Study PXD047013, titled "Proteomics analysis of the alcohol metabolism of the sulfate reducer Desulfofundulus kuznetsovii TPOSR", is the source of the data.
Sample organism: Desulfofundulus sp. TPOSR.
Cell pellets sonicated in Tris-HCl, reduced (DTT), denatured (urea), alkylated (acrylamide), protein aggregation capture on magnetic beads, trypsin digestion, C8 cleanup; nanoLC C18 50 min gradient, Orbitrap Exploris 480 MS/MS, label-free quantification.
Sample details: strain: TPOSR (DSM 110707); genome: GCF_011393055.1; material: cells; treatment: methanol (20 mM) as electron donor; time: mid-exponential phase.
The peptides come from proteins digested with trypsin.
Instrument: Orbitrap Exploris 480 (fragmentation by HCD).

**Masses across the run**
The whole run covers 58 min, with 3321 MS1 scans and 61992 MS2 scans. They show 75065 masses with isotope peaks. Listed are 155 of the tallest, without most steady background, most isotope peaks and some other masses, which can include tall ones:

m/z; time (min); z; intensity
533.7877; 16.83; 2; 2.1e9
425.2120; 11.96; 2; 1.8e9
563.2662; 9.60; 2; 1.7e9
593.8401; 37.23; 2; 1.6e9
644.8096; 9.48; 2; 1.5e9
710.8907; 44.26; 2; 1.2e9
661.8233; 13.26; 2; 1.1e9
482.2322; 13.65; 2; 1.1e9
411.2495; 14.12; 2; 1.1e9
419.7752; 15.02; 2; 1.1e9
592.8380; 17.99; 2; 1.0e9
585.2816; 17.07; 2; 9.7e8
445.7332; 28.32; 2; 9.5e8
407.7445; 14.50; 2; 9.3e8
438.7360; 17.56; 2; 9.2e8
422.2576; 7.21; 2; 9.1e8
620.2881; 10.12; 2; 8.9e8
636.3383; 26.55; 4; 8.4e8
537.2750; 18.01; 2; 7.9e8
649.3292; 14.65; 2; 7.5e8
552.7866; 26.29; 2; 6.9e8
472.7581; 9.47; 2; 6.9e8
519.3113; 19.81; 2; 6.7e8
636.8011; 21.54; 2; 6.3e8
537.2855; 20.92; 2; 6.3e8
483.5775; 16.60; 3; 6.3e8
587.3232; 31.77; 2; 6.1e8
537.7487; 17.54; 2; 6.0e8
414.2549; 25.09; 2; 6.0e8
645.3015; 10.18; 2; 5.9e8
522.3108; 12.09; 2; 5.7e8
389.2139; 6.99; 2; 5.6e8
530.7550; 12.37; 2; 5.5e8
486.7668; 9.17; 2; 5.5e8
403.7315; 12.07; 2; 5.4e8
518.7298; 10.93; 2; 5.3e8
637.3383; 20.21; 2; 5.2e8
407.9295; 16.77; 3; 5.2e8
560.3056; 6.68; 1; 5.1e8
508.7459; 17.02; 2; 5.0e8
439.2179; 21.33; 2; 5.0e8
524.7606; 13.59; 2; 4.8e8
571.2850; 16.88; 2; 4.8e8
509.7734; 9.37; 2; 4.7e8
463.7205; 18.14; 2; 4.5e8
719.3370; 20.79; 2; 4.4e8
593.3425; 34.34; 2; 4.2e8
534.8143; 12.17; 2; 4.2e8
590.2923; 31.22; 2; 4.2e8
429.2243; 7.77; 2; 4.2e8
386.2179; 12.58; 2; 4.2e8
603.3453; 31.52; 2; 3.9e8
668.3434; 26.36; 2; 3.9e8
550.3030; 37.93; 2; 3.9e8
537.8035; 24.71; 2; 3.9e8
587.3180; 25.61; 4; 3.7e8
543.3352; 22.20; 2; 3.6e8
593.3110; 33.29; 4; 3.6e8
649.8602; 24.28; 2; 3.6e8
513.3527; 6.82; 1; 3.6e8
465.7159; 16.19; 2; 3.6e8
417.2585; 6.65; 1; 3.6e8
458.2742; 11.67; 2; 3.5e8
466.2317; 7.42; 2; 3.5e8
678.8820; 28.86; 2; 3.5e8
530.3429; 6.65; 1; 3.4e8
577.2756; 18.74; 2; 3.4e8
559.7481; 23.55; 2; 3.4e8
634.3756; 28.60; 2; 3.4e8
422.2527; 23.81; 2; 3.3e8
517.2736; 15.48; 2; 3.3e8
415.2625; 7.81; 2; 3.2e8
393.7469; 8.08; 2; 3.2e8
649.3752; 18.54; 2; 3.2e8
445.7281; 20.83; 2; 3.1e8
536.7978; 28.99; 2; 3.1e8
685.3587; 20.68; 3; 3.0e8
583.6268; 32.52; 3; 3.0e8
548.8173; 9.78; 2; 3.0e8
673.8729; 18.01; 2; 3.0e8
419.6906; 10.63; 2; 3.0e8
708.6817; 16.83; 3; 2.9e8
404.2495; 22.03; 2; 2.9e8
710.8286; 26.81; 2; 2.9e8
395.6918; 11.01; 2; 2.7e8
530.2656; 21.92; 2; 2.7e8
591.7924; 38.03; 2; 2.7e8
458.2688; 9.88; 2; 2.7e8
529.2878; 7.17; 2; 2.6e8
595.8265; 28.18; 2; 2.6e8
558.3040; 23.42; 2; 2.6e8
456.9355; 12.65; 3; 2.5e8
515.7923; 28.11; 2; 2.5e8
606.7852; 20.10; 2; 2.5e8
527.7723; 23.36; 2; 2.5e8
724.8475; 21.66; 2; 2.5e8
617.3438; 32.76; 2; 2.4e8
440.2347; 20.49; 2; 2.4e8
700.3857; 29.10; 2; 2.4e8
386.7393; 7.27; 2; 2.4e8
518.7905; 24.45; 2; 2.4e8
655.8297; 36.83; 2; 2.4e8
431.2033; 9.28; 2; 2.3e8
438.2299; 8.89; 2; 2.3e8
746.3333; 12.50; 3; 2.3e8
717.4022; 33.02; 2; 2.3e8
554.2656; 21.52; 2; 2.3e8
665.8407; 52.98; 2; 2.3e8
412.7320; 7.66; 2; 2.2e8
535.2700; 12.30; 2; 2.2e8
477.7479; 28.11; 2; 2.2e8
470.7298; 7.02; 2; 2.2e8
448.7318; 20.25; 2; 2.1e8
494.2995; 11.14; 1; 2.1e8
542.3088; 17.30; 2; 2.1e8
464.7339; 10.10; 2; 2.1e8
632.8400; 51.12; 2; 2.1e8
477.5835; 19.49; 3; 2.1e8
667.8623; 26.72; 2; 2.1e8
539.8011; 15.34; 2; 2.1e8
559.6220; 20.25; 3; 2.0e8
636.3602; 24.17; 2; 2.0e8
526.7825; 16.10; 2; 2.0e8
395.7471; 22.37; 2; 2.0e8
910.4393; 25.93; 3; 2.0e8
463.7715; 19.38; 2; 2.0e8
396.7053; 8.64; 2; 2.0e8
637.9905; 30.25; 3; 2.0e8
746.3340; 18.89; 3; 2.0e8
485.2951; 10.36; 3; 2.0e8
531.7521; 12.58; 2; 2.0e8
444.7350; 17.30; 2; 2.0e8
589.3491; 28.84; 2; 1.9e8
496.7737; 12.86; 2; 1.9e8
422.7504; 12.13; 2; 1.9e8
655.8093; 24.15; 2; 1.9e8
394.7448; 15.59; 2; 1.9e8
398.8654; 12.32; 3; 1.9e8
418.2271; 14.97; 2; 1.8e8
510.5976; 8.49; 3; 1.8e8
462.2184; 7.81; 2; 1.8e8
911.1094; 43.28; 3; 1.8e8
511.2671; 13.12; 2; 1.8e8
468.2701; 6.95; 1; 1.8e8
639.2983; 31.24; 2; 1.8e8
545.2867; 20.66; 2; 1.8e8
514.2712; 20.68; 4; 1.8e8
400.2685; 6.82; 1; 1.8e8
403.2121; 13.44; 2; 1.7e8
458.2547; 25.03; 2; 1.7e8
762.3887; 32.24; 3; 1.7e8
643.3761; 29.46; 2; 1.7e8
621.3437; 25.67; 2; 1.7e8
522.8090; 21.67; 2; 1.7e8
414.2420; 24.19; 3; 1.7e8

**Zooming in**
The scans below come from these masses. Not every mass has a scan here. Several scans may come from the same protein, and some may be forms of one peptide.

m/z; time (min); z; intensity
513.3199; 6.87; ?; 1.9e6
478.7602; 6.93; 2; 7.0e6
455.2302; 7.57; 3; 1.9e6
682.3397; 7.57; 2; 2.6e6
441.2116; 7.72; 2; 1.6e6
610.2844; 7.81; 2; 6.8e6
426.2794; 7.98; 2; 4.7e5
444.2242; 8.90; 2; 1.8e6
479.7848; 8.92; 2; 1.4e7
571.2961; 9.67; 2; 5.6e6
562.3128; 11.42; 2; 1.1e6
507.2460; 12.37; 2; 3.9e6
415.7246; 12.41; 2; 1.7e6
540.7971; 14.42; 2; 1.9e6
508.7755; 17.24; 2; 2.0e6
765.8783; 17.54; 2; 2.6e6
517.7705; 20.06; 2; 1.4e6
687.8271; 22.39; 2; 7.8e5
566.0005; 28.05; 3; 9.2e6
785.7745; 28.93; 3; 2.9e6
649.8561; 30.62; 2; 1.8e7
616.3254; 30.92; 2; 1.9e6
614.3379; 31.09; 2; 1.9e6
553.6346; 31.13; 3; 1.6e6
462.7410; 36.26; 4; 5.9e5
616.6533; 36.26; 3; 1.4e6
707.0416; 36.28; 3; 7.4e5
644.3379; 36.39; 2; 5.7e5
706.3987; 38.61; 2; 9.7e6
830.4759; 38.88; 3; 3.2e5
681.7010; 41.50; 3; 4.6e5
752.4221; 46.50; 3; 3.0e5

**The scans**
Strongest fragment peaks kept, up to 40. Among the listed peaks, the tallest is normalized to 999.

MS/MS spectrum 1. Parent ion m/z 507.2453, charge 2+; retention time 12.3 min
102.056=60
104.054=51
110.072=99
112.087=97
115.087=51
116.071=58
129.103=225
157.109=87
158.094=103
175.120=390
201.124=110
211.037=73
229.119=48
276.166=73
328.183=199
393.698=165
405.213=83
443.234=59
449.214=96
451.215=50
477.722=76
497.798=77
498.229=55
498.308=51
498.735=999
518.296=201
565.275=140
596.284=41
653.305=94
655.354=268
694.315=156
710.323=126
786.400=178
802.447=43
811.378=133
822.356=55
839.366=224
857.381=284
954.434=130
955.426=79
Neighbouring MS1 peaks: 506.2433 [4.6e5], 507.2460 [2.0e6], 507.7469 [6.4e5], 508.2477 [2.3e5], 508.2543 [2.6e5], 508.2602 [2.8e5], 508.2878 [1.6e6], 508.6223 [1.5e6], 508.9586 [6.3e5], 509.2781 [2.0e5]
Peptide matches:
* RYEFGGER | 99%
Assigned peaks: [(175.120, "y1+"), (565.275, "y5+"), (694.315, "y6+"), (857.381, "y7+"), (449.214, "b3+"), (596.284, "b4+"), (653.305, "b5+"), (710.323, "b6+"), (839.366, "b7+"), (157.109, "y1-H2O+"), (158.094, "y1-NH3+"), (811.378, "a7+"), (498.735, "precursor-NH3++"), (102.056, "imm(E)"), (112.087, "imm(R-NH3)")]

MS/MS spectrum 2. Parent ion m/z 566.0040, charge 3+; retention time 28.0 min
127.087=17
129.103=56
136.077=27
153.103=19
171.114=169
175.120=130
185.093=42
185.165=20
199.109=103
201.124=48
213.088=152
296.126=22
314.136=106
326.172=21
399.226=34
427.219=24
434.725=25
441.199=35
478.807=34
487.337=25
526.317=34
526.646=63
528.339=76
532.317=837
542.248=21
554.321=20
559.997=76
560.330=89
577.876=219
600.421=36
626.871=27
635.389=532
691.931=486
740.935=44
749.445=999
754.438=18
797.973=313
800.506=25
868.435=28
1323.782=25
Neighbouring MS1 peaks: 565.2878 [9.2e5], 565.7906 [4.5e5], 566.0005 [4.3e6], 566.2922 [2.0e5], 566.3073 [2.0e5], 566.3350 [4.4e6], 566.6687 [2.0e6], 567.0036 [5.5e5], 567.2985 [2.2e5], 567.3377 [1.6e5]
Peptide matches:
* TPDIDVVRAELALKR | 90%
Assigned peaks: [(175.120, "y1+"), (487.337, "y4+"), (600.421, "y5+"), (800.506, "y7+"), (478.807, "y8++"), (528.339, "y9++"), (577.876, "y10++"), (635.389, "y11++"), (691.931, "y12++"), (749.445, "y13++"), (797.973, "y14++"), (532.317, "y14+++"), (199.109, "b2+"), (314.136, "b3+"), (427.219, "b4+"), (542.248, "b5+"), (626.871, "y11-NH3++"), (740.935, "y13-NH3++"), (296.126, "b3-H2O+"), (171.114, "a2+"), (399.226, "a4+"), (559.997, "precursor-H2O+++"), (560.330, "precursor-NH3+++"), (185.093, "internal PD-CO"), (213.088, "internal PD"), (326.172, "internal PDI"), (441.199, "internal PDID")]

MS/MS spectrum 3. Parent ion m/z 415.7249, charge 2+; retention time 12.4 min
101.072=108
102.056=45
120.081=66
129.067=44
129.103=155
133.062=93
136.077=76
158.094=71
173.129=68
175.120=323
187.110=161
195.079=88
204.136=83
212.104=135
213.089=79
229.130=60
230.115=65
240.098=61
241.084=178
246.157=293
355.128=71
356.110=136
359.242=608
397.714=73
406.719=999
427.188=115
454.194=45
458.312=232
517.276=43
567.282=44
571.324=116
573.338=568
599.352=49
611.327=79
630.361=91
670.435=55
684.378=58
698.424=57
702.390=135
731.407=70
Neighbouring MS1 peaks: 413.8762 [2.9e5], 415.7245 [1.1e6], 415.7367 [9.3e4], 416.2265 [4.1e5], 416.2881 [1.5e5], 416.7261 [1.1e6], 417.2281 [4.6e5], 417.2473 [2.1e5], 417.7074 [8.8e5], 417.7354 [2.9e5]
Peptide matches:
* QEDVLAR | 99%
Assigned peaks: [(175.120, "y1+"), (246.157, "y2+"), (359.242, "y3+"), (458.312, "y4+"), (573.338, "y5+"), (158.094, "y1-NH3+"), (229.130, "y2-NH3+"), (240.098, "b2-H2O+"), (241.084, "b2-NH3+"), (355.128, "b3-H2O+"), (356.110, "b3-NH3+"), (454.194, "b4-H2O+"), (567.282, "b5-H2O+"), (101.072, "a1+"), (230.115, "a2+"), (406.719, "precursor-H2O++"), (102.056, "imm(E)")]

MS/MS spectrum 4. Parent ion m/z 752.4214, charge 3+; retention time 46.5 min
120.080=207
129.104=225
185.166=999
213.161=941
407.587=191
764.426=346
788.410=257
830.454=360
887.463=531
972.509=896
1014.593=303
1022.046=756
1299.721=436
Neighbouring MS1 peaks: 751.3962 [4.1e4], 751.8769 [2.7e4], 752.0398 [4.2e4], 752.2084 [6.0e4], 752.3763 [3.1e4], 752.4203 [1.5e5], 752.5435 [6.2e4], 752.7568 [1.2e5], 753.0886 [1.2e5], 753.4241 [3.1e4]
Peptide matches:
* VLVGIDMEVGEVLLADRLGEK | 90%
Assigned peaks: [(1014.593, "y9+"), (1299.721, "y12+"), (764.426, "y14++"), (887.463, "y16++"), (972.509, "y18++"), (1022.046, "y19++"), (213.161, "b2+"), (129.104, "y1-H2O+"), (185.166, "a2+")]

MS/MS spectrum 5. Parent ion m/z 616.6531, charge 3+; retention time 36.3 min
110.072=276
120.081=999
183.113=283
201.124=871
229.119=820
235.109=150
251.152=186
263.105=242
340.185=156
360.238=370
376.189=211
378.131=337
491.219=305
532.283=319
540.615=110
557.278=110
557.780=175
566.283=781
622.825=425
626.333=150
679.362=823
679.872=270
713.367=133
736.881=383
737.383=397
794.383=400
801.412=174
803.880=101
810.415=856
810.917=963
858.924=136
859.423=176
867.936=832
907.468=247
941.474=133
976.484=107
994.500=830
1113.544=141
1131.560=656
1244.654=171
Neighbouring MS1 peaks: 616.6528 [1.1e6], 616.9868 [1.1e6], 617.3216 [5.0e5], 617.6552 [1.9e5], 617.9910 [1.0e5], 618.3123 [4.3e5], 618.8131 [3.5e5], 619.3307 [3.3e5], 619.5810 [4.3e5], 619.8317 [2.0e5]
Peptide matches:
* LDFDIIHSIDFGDGRK | 99%
Assigned peaks: [(360.238, "y3+"), (532.283, "y5+"), (679.362, "y6+"), (340.185, "y6++"), (794.383, "y7+"), (907.468, "y8+"), (994.500, "y9+"), (1131.560, "y10+"), (566.283, "y10++"), (1244.654, "y11+"), (622.825, "y11++"), (736.881, "y13++"), (810.415, "y14++"), (540.615, "y14+++"), (867.936, "y15++"), (229.119, "b2+"), (376.189, "b3+"), (491.219, "b4+"), (941.474, "b8+"), (976.484, "y9-H2O+"), (1113.544, "y10-H2O+"), (557.278, "y10-H2O++"), (801.412, "y14-H2O++"), (858.924, "y15-H2O++"), (859.423, "y15-NH3++"), (201.124, "a2+"), (235.109, "internal DF-CO"), (251.152, "internal IH"), (263.105, "internal DF"), (378.131, "internal DFD"), (110.072, "imm(H)"), (120.081, "imm(F)"), (737.383, "y13++ iso1"), (810.917, "y14++ iso1")]

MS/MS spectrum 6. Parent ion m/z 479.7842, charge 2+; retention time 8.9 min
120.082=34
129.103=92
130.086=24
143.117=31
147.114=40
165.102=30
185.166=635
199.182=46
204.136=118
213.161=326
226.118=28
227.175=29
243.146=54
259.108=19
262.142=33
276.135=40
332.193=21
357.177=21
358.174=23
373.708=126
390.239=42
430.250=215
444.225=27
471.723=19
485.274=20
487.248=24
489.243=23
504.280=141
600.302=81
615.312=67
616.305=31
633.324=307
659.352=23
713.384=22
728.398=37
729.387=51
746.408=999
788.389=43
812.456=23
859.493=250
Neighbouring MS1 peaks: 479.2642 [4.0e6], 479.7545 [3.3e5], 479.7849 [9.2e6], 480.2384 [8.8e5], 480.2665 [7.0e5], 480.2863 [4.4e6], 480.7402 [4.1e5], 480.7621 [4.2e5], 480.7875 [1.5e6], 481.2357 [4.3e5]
Peptide matches:
* VLLENKDK | 99%
Assigned peaks: [(147.114, "y1+"), (262.142, "y2+"), (390.239, "y3+"), (504.280, "y4+"), (633.324, "y5+"), (746.408, "y6+"), (373.708, "y6++"), (859.493, "y7+"), (430.250, "y7++"), (213.161, "b2+"), (812.456, "b7+"), (129.103, "y1-H2O+"), (130.086, "y1-NH3+"), (615.312, "y5-H2O+"), (728.398, "y6-H2O+"), (729.387, "y6-NH3+"), (185.166, "a2+"), (199.182, "internal LL-CO"), (227.175, "internal LL"), (243.146, "internal NK"), (357.177, "internal LEN"), (358.174, "internal NKD"), (485.274, "internal LENK")]

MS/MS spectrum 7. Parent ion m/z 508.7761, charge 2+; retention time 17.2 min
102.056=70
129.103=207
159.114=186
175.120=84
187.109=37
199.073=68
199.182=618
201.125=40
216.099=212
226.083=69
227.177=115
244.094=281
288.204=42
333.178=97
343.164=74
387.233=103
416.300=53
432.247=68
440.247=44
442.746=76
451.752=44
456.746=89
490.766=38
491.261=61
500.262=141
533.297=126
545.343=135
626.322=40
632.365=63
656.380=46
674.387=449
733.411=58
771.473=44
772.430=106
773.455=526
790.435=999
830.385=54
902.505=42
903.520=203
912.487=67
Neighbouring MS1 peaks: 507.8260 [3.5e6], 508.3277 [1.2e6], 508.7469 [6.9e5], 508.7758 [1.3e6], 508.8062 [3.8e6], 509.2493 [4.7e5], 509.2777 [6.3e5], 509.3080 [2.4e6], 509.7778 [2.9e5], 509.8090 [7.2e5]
Peptide matches:
* NEVEEKLR | 99%
Assigned peaks: [(175.120, "y1+"), (288.204, "y2+"), (416.300, "y3+"), (545.343, "y4+"), (674.387, "y5+"), (773.455, "y6+"), (387.233, "y6++"), (902.505, "y7+"), (451.752, "y7++"), (244.094, "b2+"), (343.164, "b3+"), (656.380, "y5-H2O+"), (442.746, "y7-H2O++"), (226.083, "b2-H2O+"), (216.099, "a2+"), (500.262, "precursor-NH3++"), (102.056, "imm(E)")]

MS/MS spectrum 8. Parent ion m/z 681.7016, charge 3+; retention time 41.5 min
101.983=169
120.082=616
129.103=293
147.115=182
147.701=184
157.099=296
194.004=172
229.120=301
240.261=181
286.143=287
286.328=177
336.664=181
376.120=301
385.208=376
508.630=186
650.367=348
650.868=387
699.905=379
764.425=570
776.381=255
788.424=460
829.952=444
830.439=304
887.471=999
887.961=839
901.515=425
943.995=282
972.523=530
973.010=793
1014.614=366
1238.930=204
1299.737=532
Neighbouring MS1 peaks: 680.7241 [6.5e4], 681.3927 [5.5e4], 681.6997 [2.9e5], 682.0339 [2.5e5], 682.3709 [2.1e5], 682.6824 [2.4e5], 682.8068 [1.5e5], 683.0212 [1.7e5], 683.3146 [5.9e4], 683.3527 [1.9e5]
Against scan 4, the neutral mass is about 212.16 Da lighter. The peaks in common include that scan's y9+, y12+, y14++, y16++ and y18++.
Peptide matches:
* VGIDMEVGEVLLADRLGEK | 99%
Assigned peaks: [(147.115, "y1+"), (788.424, "y7+"), (901.515, "y8+"), (1014.614, "y9+"), (1299.737, "y12+"), (650.367, "y12++"), (699.905, "y13++"), (764.425, "y14++"), (829.952, "y15++"), (887.471, "y16++"), (943.995, "y17++"), (972.523, "y18++"), (157.099, "b2+"), (385.208, "b4+"), (129.103, "a2+"), (229.120, "internal ID"), (286.143, "internal GID"), (376.120, "internal DME"), (650.868, "y12++ iso1")]

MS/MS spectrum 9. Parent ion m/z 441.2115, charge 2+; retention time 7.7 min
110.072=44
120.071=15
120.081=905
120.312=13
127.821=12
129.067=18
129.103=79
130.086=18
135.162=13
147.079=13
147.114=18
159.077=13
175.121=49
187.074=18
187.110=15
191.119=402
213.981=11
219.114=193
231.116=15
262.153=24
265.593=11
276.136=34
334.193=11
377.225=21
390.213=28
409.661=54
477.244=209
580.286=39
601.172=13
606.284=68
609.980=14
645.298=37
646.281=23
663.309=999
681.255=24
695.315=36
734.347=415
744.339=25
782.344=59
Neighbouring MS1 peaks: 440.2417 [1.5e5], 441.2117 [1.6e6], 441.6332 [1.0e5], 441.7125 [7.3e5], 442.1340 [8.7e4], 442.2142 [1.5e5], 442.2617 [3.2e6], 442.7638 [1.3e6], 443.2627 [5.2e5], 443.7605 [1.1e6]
Peptide matches:
* FAGMHYR | 90%
Assigned peaks: [(175.121, "y1+"), (606.284, "y4+"), (663.309, "y5+"), (734.347, "y6+"), (219.114, "b2+"), (276.136, "b3+"), (646.281, "y5-NH3+"), (191.119, "a2+"), (129.067, "internal AG"), (110.072, "imm(H)"), (120.081, "imm(F)")]

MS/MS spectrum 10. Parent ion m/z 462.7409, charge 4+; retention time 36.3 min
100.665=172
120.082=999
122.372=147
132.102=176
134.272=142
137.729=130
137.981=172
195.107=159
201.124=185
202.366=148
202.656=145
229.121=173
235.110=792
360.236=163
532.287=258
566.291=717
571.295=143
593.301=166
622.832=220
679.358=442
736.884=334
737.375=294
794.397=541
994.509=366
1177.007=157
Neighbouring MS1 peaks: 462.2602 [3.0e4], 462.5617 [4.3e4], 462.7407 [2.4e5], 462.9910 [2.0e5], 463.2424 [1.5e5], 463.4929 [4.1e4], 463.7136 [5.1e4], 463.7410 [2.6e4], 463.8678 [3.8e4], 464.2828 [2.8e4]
The same neutral mass as scan 5, in a different charge state and at about the same time. Recurring here: scan 5's y3+, y5+, y6+, y7+, y9+, y10++, y11++ and y13++.
Peptide matches:
* LDFDIIHSIDFGDGRK | 99%
Assigned peaks: [(360.236, "y3+"), (532.287, "y5+"), (679.358, "y6+"), (794.397, "y7+"), (994.509, "y9+"), (566.291, "y10++"), (622.832, "y11++"), (736.884, "y13++"), (229.121, "b2+"), (201.124, "a2+"), (120.082, "imm(F)")]

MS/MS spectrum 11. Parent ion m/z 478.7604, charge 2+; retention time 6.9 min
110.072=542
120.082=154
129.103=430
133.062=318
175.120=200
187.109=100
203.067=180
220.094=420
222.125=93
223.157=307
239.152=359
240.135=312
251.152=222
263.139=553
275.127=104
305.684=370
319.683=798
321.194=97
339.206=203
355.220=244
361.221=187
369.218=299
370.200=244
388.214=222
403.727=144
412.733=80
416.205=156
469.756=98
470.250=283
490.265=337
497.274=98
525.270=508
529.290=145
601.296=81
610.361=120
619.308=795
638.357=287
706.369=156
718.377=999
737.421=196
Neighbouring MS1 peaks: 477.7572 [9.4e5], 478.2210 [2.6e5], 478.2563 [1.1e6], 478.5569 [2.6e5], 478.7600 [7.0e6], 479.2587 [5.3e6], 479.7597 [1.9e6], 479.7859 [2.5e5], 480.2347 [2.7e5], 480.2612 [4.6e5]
Peptide matches: no reliable match

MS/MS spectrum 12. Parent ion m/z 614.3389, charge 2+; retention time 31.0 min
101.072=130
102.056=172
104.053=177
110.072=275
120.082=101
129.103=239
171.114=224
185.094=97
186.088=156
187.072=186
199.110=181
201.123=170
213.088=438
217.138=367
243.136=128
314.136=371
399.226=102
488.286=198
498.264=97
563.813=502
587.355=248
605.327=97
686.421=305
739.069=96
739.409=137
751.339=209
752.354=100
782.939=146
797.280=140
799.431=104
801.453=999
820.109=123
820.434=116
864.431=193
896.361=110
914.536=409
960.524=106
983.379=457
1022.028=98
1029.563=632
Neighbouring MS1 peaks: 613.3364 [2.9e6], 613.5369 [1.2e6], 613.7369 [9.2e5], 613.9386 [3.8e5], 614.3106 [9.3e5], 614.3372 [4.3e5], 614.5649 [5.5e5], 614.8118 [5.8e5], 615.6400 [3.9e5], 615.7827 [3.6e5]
Relative to scan 2, the neutral mass is about 468.33 Da lighter. Shared peaks include that scan's b2+ and b3+. Shifted by that mass, divided by the ion's charge: scan 2's y14++ to 563.813 (y10++ here).
Peptide matches:
* TPDIDVVRAEL | 99%
Assigned peaks: [(488.286, "y4+"), (587.355, "y5+"), (686.421, "y6+"), (801.453, "y7+"), (914.536, "y8+"), (1029.563, "y9+"), (563.813, "y10++"), (199.110, "b2+"), (314.136, "b3+"), (243.136, "y2-H2O+"), (171.114, "a2+"), (605.327, "precursor-H2O++"), (185.094, "internal PD-CO"), (213.088, "internal PD"), (102.056, "imm(E)")]

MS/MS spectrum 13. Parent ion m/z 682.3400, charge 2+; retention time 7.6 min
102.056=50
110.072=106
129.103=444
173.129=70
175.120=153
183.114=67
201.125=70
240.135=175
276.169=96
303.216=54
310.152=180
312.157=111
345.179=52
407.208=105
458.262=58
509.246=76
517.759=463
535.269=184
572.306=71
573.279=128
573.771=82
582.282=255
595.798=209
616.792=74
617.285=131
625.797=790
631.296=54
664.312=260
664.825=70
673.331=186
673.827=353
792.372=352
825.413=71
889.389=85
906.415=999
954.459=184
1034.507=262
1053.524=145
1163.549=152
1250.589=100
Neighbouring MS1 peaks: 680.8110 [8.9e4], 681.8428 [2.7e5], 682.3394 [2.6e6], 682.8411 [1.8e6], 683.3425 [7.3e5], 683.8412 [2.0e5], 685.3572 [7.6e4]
Peptide matches:
* ISEKNQEQMTR | 99%
Assigned peaks: [(175.120, "y1+"), (276.169, "y2+"), (407.208, "y3+"), (535.269, "y4+"), (664.312, "y5+"), (792.372, "y6+"), (906.415, "y7+"), (1034.507, "y8+"), (517.759, "y8++"), (1163.549, "y9+"), (582.282, "y9++"), (1250.589, "y10+"), (625.797, "y10++"), (201.125, "b2+"), (458.262, "b4+"), (572.306, "b5+"), (889.389, "y7-NH3+"), (509.246, "y8-NH3++"), (573.279, "y9-H2O++"), (573.771, "y9-NH3++"), (616.792, "y10-H2O++"), (617.285, "y10-NH3++"), (183.114, "b2-H2O+"), (312.157, "b3-H2O+"), (173.129, "a2+"), (673.331, "precursor-H2O++"), (673.827, "precursor-NH3++"), (345.179, "internal SEK"), (102.056, "imm(E)")]

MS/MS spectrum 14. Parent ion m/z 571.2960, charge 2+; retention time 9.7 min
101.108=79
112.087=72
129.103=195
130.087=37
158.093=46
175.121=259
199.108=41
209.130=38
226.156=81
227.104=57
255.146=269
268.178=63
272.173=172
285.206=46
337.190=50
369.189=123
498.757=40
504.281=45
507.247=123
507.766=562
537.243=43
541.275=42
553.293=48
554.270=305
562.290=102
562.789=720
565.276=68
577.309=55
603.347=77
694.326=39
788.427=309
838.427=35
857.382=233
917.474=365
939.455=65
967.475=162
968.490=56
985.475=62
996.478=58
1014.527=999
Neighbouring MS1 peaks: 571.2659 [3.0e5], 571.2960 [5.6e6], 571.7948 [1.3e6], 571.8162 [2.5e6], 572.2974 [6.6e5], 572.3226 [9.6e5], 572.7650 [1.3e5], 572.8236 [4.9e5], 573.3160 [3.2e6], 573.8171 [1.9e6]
Against scan 1, the neutral mass is about 128.10 Da heavier. The peaks in common include scan 1's y1+, y5+, y6+ and y7+. Moved by the same mass: scan 1's b3+ to 577.309 (b4+ here), b6+ to 838.427 (b7+ here), b7+ to 967.475 (b8+ here).
Peptide matches:
* KRYEFGGER | 99%
Assigned peaks: [(175.121, "y1+"), (565.276, "y5+"), (694.326, "y6+"), (857.382, "y7+"), (507.247, "y8++"), (285.206, "b2+"), (577.309, "b4+"), (838.427, "b7+"), (967.475, "b8+"), (158.093, "y1-NH3+"), (996.478, "y8-NH3+"), (268.178, "b2-NH3+"), (101.108, "a1+"), (562.290, "precursor-H2O++"), (562.789, "precursor-NH3++"), (112.087, "imm(R-NH3)")]

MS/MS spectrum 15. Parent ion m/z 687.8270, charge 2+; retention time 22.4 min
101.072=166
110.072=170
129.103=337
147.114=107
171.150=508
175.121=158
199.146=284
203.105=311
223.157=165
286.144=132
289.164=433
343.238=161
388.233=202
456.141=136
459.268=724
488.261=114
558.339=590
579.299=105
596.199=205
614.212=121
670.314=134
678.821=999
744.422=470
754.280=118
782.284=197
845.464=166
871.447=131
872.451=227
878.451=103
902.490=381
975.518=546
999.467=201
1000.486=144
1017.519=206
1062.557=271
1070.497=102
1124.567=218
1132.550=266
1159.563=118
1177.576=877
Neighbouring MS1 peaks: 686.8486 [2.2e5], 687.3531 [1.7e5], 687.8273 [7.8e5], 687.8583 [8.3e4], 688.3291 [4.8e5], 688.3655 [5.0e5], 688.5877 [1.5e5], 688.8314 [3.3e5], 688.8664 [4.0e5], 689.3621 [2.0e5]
Peptide matches:
* QNDDGTWVAVGGR | 99%
Assigned peaks: [(175.121, "y1+"), (289.164, "y3+"), (388.233, "y4+"), (459.268, "y5+"), (558.339, "y6+"), (744.422, "y7+"), (845.464, "y8+"), (902.490, "y9+"), (1017.519, "y10+"), (1132.550, "y11+"), (1000.486, "y10-NH3+"), (456.141, "b4-NH3+"), (614.212, "b6-NH3+"), (101.072, "a1+"), (678.821, "precursor-H2O++")]

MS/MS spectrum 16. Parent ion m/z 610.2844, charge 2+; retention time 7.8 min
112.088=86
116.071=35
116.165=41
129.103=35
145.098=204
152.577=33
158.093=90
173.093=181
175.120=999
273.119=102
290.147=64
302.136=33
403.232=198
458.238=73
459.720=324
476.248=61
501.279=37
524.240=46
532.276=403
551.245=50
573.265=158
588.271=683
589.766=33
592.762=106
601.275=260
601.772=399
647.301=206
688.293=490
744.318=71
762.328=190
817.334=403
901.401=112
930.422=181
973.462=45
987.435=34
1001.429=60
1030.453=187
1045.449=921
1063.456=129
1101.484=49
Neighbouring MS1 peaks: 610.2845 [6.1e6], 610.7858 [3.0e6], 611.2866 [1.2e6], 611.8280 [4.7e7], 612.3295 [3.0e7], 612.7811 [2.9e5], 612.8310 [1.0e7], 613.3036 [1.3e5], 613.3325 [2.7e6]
Peptide matches:
* TAERDN(deam)EIDR | 99%
Assigned peaks: [(175.120, "y1+"), (290.147, "y2+"), (403.232, "y3+"), (532.276, "y4+"), (647.301, "y5+"), (762.328, "y6+"), (459.720, "y7++"), (524.240, "y8++"), (173.093, "b2+"), (302.136, "b3+"), (458.238, "b4+"), (573.265, "b5+"), (688.293, "b6+"), (817.334, "b7+"), (930.422, "b8+"), (1045.449, "b9+"), (158.093, "y1-NH3+"), (273.119, "y2-NH3+"), (744.318, "y6-H2O+"), (901.401, "y7-NH3+"), (1030.453, "y8-NH3+"), (1101.484, "y9-NH3+"), (551.245, "y9-NH3++"), (145.098, "a2+"), (601.275, "precursor-H2O++"), (601.772, "precursor-NH3++"), (112.088, "imm(R-NH3)")]

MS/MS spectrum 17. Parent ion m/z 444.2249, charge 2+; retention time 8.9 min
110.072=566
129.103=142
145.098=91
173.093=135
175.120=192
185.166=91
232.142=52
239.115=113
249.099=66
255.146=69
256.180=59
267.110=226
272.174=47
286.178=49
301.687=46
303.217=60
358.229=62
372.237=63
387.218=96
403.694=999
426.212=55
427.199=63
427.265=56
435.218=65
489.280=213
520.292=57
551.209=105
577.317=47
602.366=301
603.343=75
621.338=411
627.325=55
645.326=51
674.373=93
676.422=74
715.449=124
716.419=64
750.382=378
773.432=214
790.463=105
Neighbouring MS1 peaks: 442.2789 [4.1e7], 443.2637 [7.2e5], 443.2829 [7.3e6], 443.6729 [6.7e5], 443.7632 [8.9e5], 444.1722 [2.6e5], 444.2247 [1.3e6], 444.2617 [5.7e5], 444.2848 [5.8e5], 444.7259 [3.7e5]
Peptide matches:
* HETFTPR | 99%
Assigned peaks: [(175.120, "y1+"), (272.174, "y2+"), (520.292, "y4+"), (621.338, "y5+"), (750.382, "y6+"), (267.110, "b2+"), (255.146, "y2-NH3+"), (249.099, "b2-H2O+"), (239.115, "a2+"), (435.218, "precursor-H2O++"), (110.072, "imm(H)")]

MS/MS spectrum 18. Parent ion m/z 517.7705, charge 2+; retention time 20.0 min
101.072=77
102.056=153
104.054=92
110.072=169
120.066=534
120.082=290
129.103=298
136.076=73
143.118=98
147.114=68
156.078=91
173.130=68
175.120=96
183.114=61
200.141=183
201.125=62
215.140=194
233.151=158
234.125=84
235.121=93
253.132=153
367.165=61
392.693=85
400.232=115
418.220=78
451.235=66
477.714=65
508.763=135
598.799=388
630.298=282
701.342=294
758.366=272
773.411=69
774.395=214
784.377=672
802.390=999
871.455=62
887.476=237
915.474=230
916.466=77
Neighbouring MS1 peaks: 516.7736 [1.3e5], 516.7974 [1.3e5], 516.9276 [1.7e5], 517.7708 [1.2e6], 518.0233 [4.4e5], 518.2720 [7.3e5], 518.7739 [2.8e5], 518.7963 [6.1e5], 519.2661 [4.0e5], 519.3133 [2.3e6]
Peptide matches:
* NFRPDATLT | 99%
Assigned peaks: [(120.066, "y1+"), (233.151, "y2+"), (773.411, "y7+"), (418.220, "b3+"), (630.298, "b5+"), (701.342, "b6+"), (802.390, "b7+"), (915.474, "b8+"), (102.056, "y1-H2O+"), (215.140, "y2-H2O+"), (784.377, "b7-H2O+"), (392.693, "b7-H2O++"), (234.125, "a2+"), (774.395, "a7+"), (887.476, "a8+"), (508.763, "precursor-H2O++"), (120.082, "imm(F)")]

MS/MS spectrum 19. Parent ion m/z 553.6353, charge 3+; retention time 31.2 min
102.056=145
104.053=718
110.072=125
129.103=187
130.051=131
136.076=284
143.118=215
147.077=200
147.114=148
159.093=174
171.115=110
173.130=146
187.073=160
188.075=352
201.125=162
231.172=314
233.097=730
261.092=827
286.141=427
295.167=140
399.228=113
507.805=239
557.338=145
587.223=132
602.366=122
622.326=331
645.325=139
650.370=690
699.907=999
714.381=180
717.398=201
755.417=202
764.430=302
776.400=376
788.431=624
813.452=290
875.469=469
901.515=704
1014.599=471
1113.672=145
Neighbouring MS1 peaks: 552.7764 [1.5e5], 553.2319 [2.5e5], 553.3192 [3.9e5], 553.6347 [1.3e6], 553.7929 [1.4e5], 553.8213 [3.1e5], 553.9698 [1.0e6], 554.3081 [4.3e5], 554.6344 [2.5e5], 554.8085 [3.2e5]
Compared with scan 8, the neutral mass is about 384.20 Da lighter. The peaks in common include that scan's y1+, y7+, y8+, y9+, y12++, y13++ and y14++.
Peptide matches:
* MEVGEVLLADRLGEK | 99%
Assigned peaks: [(147.114, "y1+"), (602.366, "y5+"), (717.398, "y6+"), (788.431, "y7+"), (901.515, "y8+"), (1014.599, "y9+"), (507.805, "y9++"), (1113.672, "y10+"), (557.338, "y10++"), (650.370, "y12++"), (699.907, "y13++"), (764.430, "y14++"), (261.092, "b2+"), (129.103, "y1-H2O+"), (755.417, "y14-H2O++"), (233.097, "a2+"), (143.118, "internal LG-CO"), (171.115, "internal LG"), (187.073, "internal GE"), (286.141, "internal EVG"), (399.228, "internal GEVL"), (102.056, "imm(E)"), (104.053, "imm(M)")]

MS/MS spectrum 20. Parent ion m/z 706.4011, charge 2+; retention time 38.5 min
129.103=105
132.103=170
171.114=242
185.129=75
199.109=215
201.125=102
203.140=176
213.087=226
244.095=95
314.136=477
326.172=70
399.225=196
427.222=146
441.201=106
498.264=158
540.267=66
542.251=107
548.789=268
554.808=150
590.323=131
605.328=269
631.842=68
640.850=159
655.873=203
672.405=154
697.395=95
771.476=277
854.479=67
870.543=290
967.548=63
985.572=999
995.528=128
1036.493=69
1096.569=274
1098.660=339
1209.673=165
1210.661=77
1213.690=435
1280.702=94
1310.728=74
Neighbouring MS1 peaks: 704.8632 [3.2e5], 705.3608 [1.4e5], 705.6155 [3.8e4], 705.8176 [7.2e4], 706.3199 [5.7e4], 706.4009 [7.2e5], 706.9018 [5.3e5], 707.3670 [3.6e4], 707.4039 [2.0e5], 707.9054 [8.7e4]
Relative to scan 12, this peptide measures about 184.12 Da heavier. Shared peaks include scan 12's b2+ and b3+. Moved by the same mass: scan 12's y4+ to 672.405 (y6+ here), y5+ to 771.476 (y7+ here), y6+ to 870.543 (y8+ here), y7+ to 985.572 (y9+ here), y8+ to 1098.660 (y10+ here).
Peptide matches:
* TPDIDVVRAELAL | 99%
Assigned peaks: [(132.103, "y1+"), (203.140, "y2+"), (672.405, "y6+"), (771.476, "y7+"), (870.543, "y8+"), (985.572, "y9+"), (1098.660, "y10+"), (1213.690, "y11+"), (1310.728, "y12+"), (655.873, "y12++"), (199.109, "b2+"), (314.136, "b3+"), (427.222, "b4+"), (542.251, "b5+"), (1096.569, "b10+"), (548.789, "b10++"), (605.328, "b11++"), (1280.702, "b12+"), (640.850, "b12++"), (185.129, "y2-H2O+"), (540.267, "b10-NH3++"), (631.842, "b12-H2O++"), (171.114, "a2+"), (399.225, "a4+"), (697.395, "precursor-H2O++"), (213.087, "internal PD"), (326.172, "internal PDI"), (441.201, "internal PDID")]

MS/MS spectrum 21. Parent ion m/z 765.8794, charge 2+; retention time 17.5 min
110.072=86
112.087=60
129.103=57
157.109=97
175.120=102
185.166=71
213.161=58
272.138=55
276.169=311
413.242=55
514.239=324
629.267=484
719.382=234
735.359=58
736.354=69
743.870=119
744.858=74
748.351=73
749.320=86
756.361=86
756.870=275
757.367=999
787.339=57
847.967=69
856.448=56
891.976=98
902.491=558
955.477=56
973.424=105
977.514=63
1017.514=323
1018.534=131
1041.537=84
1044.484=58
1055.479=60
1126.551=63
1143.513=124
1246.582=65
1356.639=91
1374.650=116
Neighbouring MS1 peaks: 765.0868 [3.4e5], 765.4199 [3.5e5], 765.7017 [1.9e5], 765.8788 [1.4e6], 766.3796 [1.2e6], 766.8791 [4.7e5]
Compared with scan 15, this peptide measures about 156.10 Da heavier. Recurring here: scan 15's y1+, y9+ and y10+.
Peptide matches:
* RQNDDGTWVAVGGR | 99%
Assigned peaks: [(175.120, "y1+"), (902.491, "y9+"), (1017.514, "y10+"), (1246.582, "y12+"), (1374.650, "y13+"), (514.239, "b4+"), (629.267, "b5+"), (787.339, "b7+"), (973.424, "b8+"), (1356.639, "b13+"), (157.109, "y1-H2O+"), (272.138, "y3-NH3+"), (756.870, "precursor-H2O++"), (757.367, "precursor-NH3++"), (112.087, "imm(R-NH3)")]

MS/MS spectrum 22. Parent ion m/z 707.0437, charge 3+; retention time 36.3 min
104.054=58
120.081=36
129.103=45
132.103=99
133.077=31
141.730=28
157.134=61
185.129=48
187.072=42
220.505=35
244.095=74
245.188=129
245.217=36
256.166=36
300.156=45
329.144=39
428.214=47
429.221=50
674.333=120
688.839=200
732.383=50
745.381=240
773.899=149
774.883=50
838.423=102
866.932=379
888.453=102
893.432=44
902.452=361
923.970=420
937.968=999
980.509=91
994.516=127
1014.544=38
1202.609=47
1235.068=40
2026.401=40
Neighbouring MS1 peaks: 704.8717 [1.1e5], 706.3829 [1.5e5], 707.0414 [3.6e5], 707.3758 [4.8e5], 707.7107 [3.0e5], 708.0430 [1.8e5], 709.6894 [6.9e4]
Peptide matches:
* ASRPFDAGRDGFVIGEGAAIL | 90%
Assigned peaks: [(132.103, "y1+"), (245.188, "y2+"), (674.333, "b6+"), (688.839, "b13++"), (745.381, "b14++"), (773.899, "b15++"), (838.423, "b16++"), (866.932, "b17++"), (902.452, "b18++"), (937.968, "b19++"), (994.516, "b20++"), (893.432, "b18-H2O++"), (157.134, "internal AI-CO"), (185.129, "internal AI"), (187.072, "internal DA"), (244.095, "internal DAG"), (256.166, "internal AAI"), (300.156, "internal IGE"), (120.081, "imm(F)")]

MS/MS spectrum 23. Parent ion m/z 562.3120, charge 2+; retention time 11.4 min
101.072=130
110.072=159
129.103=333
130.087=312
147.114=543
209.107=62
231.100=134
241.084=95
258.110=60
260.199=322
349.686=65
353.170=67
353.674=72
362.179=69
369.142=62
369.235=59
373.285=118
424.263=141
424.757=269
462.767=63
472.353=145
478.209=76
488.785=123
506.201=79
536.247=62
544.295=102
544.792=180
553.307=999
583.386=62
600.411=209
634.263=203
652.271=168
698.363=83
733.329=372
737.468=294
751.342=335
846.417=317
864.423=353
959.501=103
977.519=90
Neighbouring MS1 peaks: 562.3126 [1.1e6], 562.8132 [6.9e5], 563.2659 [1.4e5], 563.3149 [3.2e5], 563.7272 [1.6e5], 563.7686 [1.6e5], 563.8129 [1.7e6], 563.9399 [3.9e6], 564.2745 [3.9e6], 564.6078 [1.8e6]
Peptide matches:
* EEQHQVLLK | 99%
Assigned peaks: [(147.114, "y1+"), (260.199, "y2+"), (373.285, "y3+"), (472.353, "y4+"), (600.411, "y5+"), (737.468, "y6+"), (369.235, "y6++"), (652.271, "b5+"), (751.342, "b6+"), (864.423, "b7+"), (977.519, "b8+"), (129.103, "y1-H2O+"), (130.087, "y1-NH3+"), (583.386, "y5-NH3+"), (424.757, "y7-NH3++"), (488.785, "y8-H2O++"), (241.084, "b2-H2O+"), (369.142, "b3-H2O+"), (506.201, "b4-H2O+"), (634.263, "b5-H2O+"), (733.329, "b6-H2O+"), (846.417, "b7-H2O+"), (959.501, "b8-H2O+"), (231.100, "a2+"), (553.307, "precursor-H2O++"), (258.110, "internal EQ"), (101.072, "imm(Q)"), (110.072, "imm(H)")]

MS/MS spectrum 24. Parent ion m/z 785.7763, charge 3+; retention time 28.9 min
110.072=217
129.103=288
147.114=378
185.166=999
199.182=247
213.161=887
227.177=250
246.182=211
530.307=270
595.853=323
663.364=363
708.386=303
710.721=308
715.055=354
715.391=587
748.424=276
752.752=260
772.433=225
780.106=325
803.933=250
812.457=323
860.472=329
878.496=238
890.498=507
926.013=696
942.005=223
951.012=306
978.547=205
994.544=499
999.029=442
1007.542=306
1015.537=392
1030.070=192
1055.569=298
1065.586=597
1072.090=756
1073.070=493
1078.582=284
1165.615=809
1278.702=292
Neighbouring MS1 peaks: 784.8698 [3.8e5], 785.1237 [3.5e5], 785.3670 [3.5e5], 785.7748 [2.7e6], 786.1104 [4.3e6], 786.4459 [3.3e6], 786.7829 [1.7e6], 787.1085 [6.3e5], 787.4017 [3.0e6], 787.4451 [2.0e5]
Relative to scan 6, the neutral mass is about 1396.75 Da heavier. Shared peaks include that scan's b2+, b7+ and y1+. Shifted by that mass, divided by the ion's charge: that scan's y6++ to 1072.090 (y18++ here).
Peptide matches:
* VLLENKDKHLSAEEIYNLVK | 99%
Assigned peaks: [(147.114, "y1+"), (246.182, "y2+"), (878.496, "y7+"), (1007.542, "y8+"), (1078.582, "y9+"), (1165.615, "y10+"), (1278.702, "y11+"), (708.386, "y12++"), (772.433, "y13++"), (951.012, "y16++"), (1015.537, "y17++"), (1072.090, "y18++"), (715.055, "y18+++"), (752.752, "y19+++"), (213.161, "b2+"), (812.457, "b7+"), (595.853, "b10++"), (803.933, "b14++"), (860.472, "b15++"), (942.005, "b16++"), (999.029, "b17++"), (1055.569, "b18++"), (129.103, "y1-H2O+"), (530.307, "b9-H2O++"), (185.166, "a2+"), (780.106, "precursor-NH3+++"), (199.182, "internal LL-CO"), (227.177, "internal LL"), (110.072, "imm(H)"), (715.391, "y18+++ iso1")]

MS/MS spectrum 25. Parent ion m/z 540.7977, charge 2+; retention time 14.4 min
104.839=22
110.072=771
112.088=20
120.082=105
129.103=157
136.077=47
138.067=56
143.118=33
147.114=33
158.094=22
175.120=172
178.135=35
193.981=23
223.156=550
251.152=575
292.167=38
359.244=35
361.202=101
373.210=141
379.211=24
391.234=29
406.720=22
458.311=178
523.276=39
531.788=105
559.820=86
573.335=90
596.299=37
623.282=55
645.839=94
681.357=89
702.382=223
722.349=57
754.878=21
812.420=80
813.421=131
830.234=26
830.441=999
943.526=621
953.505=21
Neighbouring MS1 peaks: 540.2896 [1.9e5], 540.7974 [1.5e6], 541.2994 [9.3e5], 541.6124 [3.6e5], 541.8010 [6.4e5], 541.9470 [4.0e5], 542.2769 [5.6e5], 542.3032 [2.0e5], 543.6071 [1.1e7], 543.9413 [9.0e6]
Against scan 3, the neutral mass is about 250.15 Da heavier. Shared peaks include scan 3's y1+, y3+, y4+ and y5+.
Peptide matches:
* HLQEDVLAR | 99%
Assigned peaks: [(175.120, "y1+"), (359.244, "y3+"), (458.311, "y4+"), (573.335, "y5+"), (702.382, "y6+"), (830.441, "y7+"), (943.526, "y8+"), (251.152, "b2+"), (379.211, "b3+"), (623.282, "b5+"), (722.349, "b6+"), (158.094, "y1-NH3+"), (813.421, "y7-NH3+"), (406.720, "y7-H2O++"), (361.202, "b3-H2O+"), (223.156, "a2+"), (531.788, "precursor-H2O++"), (110.072, "imm(H)"), (112.088, "imm(R-NH3)")]

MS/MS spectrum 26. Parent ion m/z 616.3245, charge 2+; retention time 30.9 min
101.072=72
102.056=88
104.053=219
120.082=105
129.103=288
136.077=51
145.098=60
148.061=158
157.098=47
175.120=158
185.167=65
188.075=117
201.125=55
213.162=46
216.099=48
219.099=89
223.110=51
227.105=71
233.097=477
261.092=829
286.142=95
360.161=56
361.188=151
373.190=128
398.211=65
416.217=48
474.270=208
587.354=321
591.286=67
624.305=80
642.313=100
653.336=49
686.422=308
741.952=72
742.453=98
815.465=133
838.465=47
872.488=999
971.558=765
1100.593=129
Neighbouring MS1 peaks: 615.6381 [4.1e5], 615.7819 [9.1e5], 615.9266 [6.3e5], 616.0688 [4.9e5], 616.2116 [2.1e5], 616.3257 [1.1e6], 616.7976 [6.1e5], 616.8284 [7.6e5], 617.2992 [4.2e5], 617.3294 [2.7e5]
Against scan 19, this peptide measures about 427.25 Da lighter. The peaks in common include that scan's b2+. Shifted by that mass: scan 19's y5+ to 175.120 (y1+ here), y7+ to 361.188 (y3+ here), y8+ to 474.270 (y4+ here), y9+ to 587.354 (y5+ here), y10+ to 686.422 (y6+ here).
Peptide matches:
* MEVGEVLLADR | 99%
Assigned peaks: [(175.120, "y1+"), (361.188, "y3+"), (474.270, "y4+"), (587.354, "y5+"), (686.422, "y6+"), (815.465, "y7+"), (872.488, "y8+"), (971.558, "y9+"), (1100.593, "y10+"), (261.092, "b2+"), (360.161, "b3+"), (233.097, "a2+"), (129.103, "internal VG-CO"), (157.098, "internal VG"), (185.167, "internal VL-CO"), (213.162, "internal VL"), (286.142, "internal EVG"), (102.056, "imm(E)"), (104.053, "imm(M)")]

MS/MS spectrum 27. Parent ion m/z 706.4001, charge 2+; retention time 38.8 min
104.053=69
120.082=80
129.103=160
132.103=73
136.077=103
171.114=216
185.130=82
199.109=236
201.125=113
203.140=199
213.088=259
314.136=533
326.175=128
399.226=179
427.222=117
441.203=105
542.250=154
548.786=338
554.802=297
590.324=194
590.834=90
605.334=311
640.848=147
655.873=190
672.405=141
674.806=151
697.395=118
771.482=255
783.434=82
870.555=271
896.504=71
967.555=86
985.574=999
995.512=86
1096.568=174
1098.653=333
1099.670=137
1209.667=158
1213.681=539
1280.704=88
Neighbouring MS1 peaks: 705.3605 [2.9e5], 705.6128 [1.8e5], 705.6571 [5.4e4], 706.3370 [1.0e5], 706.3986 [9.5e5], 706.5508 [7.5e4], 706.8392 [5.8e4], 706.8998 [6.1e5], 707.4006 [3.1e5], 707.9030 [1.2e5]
The same precursor as scan 20 and at about the same time. Shared peaks include that scan's y2+, y6+, y7+, y8+, y9+, y10+, y11+ and y12++.
Peptide matches:
* TPDIDVVRAELAL | 99%
Assigned peaks: [(132.103, "y1+"), (203.140, "y2+"), (672.405, "y6+"), (771.482, "y7+"), (870.555, "y8+"), (985.574, "y9+"), (1098.653, "y10+"), (1213.681, "y11+"), (655.873, "y12++"), (199.109, "b2+"), (314.136, "b3+"), (427.222, "b4+"), (542.250, "b5+"), (896.504, "b8+"), (1096.568, "b10+"), (548.786, "b10++"), (1209.667, "b11+"), (605.334, "b11++"), (1280.704, "b12+"), (640.848, "b12++"), (185.130, "y2-H2O+"), (967.555, "y9-H2O+"), (171.114, "a2+"), (399.226, "a4+"), (697.395, "precursor-H2O++"), (213.088, "internal PD"), (326.175, "internal PDI"), (441.203, "internal PDID")]

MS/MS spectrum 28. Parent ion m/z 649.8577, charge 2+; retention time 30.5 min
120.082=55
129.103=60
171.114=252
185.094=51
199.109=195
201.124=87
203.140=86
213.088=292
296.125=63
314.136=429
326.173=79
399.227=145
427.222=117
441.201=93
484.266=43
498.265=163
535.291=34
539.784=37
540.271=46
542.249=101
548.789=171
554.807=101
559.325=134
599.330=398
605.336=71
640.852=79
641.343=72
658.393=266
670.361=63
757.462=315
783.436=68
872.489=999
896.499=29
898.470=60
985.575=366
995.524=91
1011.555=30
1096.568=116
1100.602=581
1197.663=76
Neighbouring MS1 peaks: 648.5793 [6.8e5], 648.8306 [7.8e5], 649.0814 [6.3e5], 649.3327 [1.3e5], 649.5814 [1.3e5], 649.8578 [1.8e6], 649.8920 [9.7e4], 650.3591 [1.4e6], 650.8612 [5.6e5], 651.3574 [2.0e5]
Compared with scan 12, the neutral mass is about 71.04 Da heavier. Shared peaks include that scan's b2+ and b3+. Shifted by that mass: that scan's y4+ to 559.325 (y5+ here), y5+ to 658.393 (y6+ here), y6+ to 757.462 (y7+ here), y7+ to 872.489 (y8+ here), y8+ to 985.575 (y9+ here).
Peptide matches:
* TPDIDVVRAELA | 99%
Assigned peaks: [(203.140, "y2+"), (559.325, "y5+"), (658.393, "y6+"), (757.462, "y7+"), (872.489, "y8+"), (985.575, "y9+"), (1100.602, "y10+"), (1197.663, "y11+"), (599.330, "y11++"), (199.109, "b2+"), (314.136, "b3+"), (427.222, "b4+"), (542.249, "b5+"), (896.499, "b8+"), (484.266, "b9++"), (1096.568, "b10+"), (548.789, "b10++"), (605.336, "b11++"), (296.125, "b3-H2O+"), (539.784, "b10-H2O++"), (540.271, "b10-NH3++"), (171.114, "a2+"), (399.227, "a4+"), (640.852, "precursor-H2O++"), (641.343, "precursor-NH3++"), (185.094, "internal PD-CO"), (213.088, "internal PD"), (326.173, "internal PDI"), (441.201, "internal PDID")]

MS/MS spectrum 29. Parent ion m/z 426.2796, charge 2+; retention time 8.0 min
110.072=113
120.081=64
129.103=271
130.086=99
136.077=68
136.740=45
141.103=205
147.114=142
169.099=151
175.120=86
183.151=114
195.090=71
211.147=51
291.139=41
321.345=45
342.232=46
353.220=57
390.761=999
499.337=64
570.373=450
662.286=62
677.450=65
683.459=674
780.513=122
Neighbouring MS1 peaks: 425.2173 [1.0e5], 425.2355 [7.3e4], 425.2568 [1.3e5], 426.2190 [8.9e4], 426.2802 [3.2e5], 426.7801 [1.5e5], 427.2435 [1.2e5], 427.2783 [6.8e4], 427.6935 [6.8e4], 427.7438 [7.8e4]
Peptide matches:
* APLARPVK | 99%
Assigned peaks: [(147.114, "y1+"), (499.337, "y4+"), (570.373, "y5+"), (683.459, "y6+"), (342.232, "y6++"), (780.513, "y7+"), (390.761, "y7++"), (169.099, "b2+"), (353.220, "b4+"), (129.103, "y1-H2O+"), (130.086, "y1-NH3+"), (141.103, "a2+"), (183.151, "internal PL-CO"), (211.147, "internal PL")]

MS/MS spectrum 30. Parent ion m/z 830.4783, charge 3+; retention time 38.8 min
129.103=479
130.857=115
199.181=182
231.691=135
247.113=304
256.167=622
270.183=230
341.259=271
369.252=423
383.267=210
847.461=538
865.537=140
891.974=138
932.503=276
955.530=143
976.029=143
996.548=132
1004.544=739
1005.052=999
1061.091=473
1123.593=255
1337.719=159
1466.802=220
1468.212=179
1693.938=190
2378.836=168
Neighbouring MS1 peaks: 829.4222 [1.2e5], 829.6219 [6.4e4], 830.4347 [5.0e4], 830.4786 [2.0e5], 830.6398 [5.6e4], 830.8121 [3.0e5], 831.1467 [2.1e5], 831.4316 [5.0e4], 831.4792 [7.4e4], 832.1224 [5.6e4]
Peptide matches:
* VGVILGSGIGGIETLEEQHQVLLK | 90%
Assigned peaks: [(865.537, "y7+"), (1123.593, "y9+"), (1337.719, "y11+"), (1466.802, "y12+"), (1693.938, "y15+"), (847.461, "y15++"), (932.503, "y17++"), (976.029, "y18++"), (1004.544, "y19++"), (1061.091, "y20++"), (256.167, "b3+"), (369.252, "b4+"), (129.103, "a2+"), (341.259, "a4+"), (270.183, "internal GVI"), (383.267, "internal GVIL"), (1005.052, "y19++ iso1")]

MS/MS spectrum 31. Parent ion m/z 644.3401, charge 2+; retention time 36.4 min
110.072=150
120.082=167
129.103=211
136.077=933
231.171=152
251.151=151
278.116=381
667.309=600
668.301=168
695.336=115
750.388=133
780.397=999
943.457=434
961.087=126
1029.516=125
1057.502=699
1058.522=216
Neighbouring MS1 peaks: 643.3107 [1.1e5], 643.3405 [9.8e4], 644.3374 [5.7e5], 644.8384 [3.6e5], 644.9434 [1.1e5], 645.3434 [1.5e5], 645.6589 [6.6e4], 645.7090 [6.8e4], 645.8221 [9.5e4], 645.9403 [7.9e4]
Peptide matches:
* HLSAEEIYNLV | 90%
Assigned peaks: [(231.171, "y2+"), (251.151, "b2+"), (667.309, "b6+"), (780.397, "b7+"), (943.457, "b8+"), (1057.502, "b9+"), (278.116, "internal YN"), (110.072, "imm(H)"), (136.077, "imm(Y)")]

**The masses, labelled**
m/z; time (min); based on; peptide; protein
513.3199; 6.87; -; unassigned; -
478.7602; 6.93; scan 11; unassigned; -
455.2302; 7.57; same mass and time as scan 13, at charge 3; ISEKNQEQMTR; Uncharacterized protein involved in exopolysaccharide biosynthesis (A0A1M6LQ02)
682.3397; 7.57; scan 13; ISEKNQEQMTR; Uncharacterized protein involved in exopolysaccharide biosynthesis (A0A1M6LQ02)
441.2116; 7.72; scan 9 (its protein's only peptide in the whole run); FAGMHYR; purD (rests on one peptide)
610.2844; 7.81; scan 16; TAERDN(deam)EIDR; atpC
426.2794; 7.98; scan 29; APLARPVK; S8 family serine peptidase (A0A6N7IVK6)
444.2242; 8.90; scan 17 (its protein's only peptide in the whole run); HETFTPR; DUF4007 domain-containing protein (A0A1M6E0V2) (rests on one peptide)
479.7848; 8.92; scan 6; VLLENKDK; Fur family transcriptional regulator, ferric uptake regulator (A0A1M6CBN9)
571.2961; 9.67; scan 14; KRYEFGGER; Fur family transcriptional regulator, ferric uptake regulator (A0A1M6CBN9)
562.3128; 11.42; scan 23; EEQHQVLLK; 3-oxoacyl-[acyl-carrier-protein] synthase 2 (A0A1M6EKQ5)
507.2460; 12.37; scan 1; RYEFGGER; Fur family transcriptional regulator, ferric uptake regulator (A0A1M6CBN9)
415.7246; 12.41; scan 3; QEDVLAR; Putative GTP cyclohydrolase 1 type 2, NIF3 family (A0A1M6F5F7)
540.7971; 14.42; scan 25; HLQEDVLAR; Putative GTP cyclohydrolase 1 type 2, NIF3 family (A0A1M6F5F7)
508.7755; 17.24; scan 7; NEVEEKLR; Fur family transcriptional regulator, ferric uptake regulator (A0A1M6CBN9)
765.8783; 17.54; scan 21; RQNDDGTWVAVGGR; S8 family serine peptidase (A0A6N7IVK6)
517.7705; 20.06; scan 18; NFRPDATLT; S8 family serine peptidase (A0A6N7IVK6)
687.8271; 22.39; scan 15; QNDDGTWVAVGGR; S8 family serine peptidase (A0A6N7IVK6)
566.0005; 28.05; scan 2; TPDIDVVRAELALKR; atpC
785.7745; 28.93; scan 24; VLLENKDKHLSAEEIYNLVK; Fur family transcriptional regulator, ferric uptake regulator (A0A1M6CBN9)
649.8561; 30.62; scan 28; TPDIDVVRAELA; atpC
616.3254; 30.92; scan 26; MEVGEVLLADR; Putative GTP cyclohydrolase 1 type 2, NIF3 family (A0A1M6F5F7)
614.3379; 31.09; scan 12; TPDIDVVRAEL; atpC
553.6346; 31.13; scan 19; MEVGEVLLADRLGEK; Putative GTP cyclohydrolase 1 type 2, NIF3 family (A0A1M6F5F7)
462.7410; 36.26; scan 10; LDFDIIHSIDFGDGRK; Fur family transcriptional regulator, ferric uptake regulator (A0A1M6CBN9)
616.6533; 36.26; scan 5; LDFDIIHSIDFGDGRK; Fur family transcriptional regulator, ferric uptake regulator (A0A1M6CBN9)
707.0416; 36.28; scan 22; ASRPFDAGRDGFVIGEGAAIL; 3-oxoacyl-[acyl-carrier-protein] synthase 2 (A0A1M6EKQ5)
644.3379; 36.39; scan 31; HLSAEEIYNLV; Fur family transcriptional regulator, ferric uptake regulator (A0A1M6CBN9)
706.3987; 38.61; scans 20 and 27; TPDIDVVRAELAL; atpC
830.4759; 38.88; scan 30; VGVILGSGIGGIETLEEQHQVLLK; 3-oxoacyl-[acyl-carrier-protein] synthase 2 (A0A1M6EKQ5)
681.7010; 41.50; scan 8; VGIDMEVGEVLLADRLGEK; Putative GTP cyclohydrolase 1 type 2, NIF3 family (A0A1M6F5F7)
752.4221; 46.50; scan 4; VLVGIDMEVGEVLLADRLGEK; Putative GTP cyclohydrolase 1 type 2, NIF3 family (A0A1M6F5F7)

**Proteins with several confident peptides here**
- Scans 1, 5, 6, 7, 10, 14, 24 and 31: 7 peptides of Fur family transcriptional regulator, ferric uptake regulator (SAMN02745219_00622, A0A1M6CBN9, Desulfofundulus thermosubterraneus). These scans cover residues 6-13, 29-48 and 67-90 of its 149 residues.
- Scans 2, 12, 16, 20, 27 and 28: 5 peptides of ATP synthase epsilon chain (atpC, A0A1M6HP96, Desulfofundulus thermosubterraneus). These scans cover residues 83-92 and 110-124 of its 133 residues.
- Scans 3, 4, 8, 19, 25 and 26: 6 peptides of Putative GTP cyclohydrolase 1 type 2, NIF3 family (SAMN02745219_01371, A0A1M6F5F7, Desulfofundulus thermosubterraneus). These scans cover residues 73-93 and 118-126 of its 318 residues.
- Scans 15, 18, 21 and 29: 4 peptides of S8 family serine peptidase (GFC01_17090, A0A6N7IVK6, Desulfofundulus thermobenzoicus). These scans cover residues 798-805, 827-840 and 955-963 of its 1123 residues.
- Scans 22, 23 and 30: 3 peptides of 3-oxoacyl-[acyl-carrier-protein] synthase 2 (SAMN02745219_01232, A0A1M6EKQ5, Desulfofundulus thermosubterraneus). These scans cover residues 100-123 and 218-238 of its 411 residues.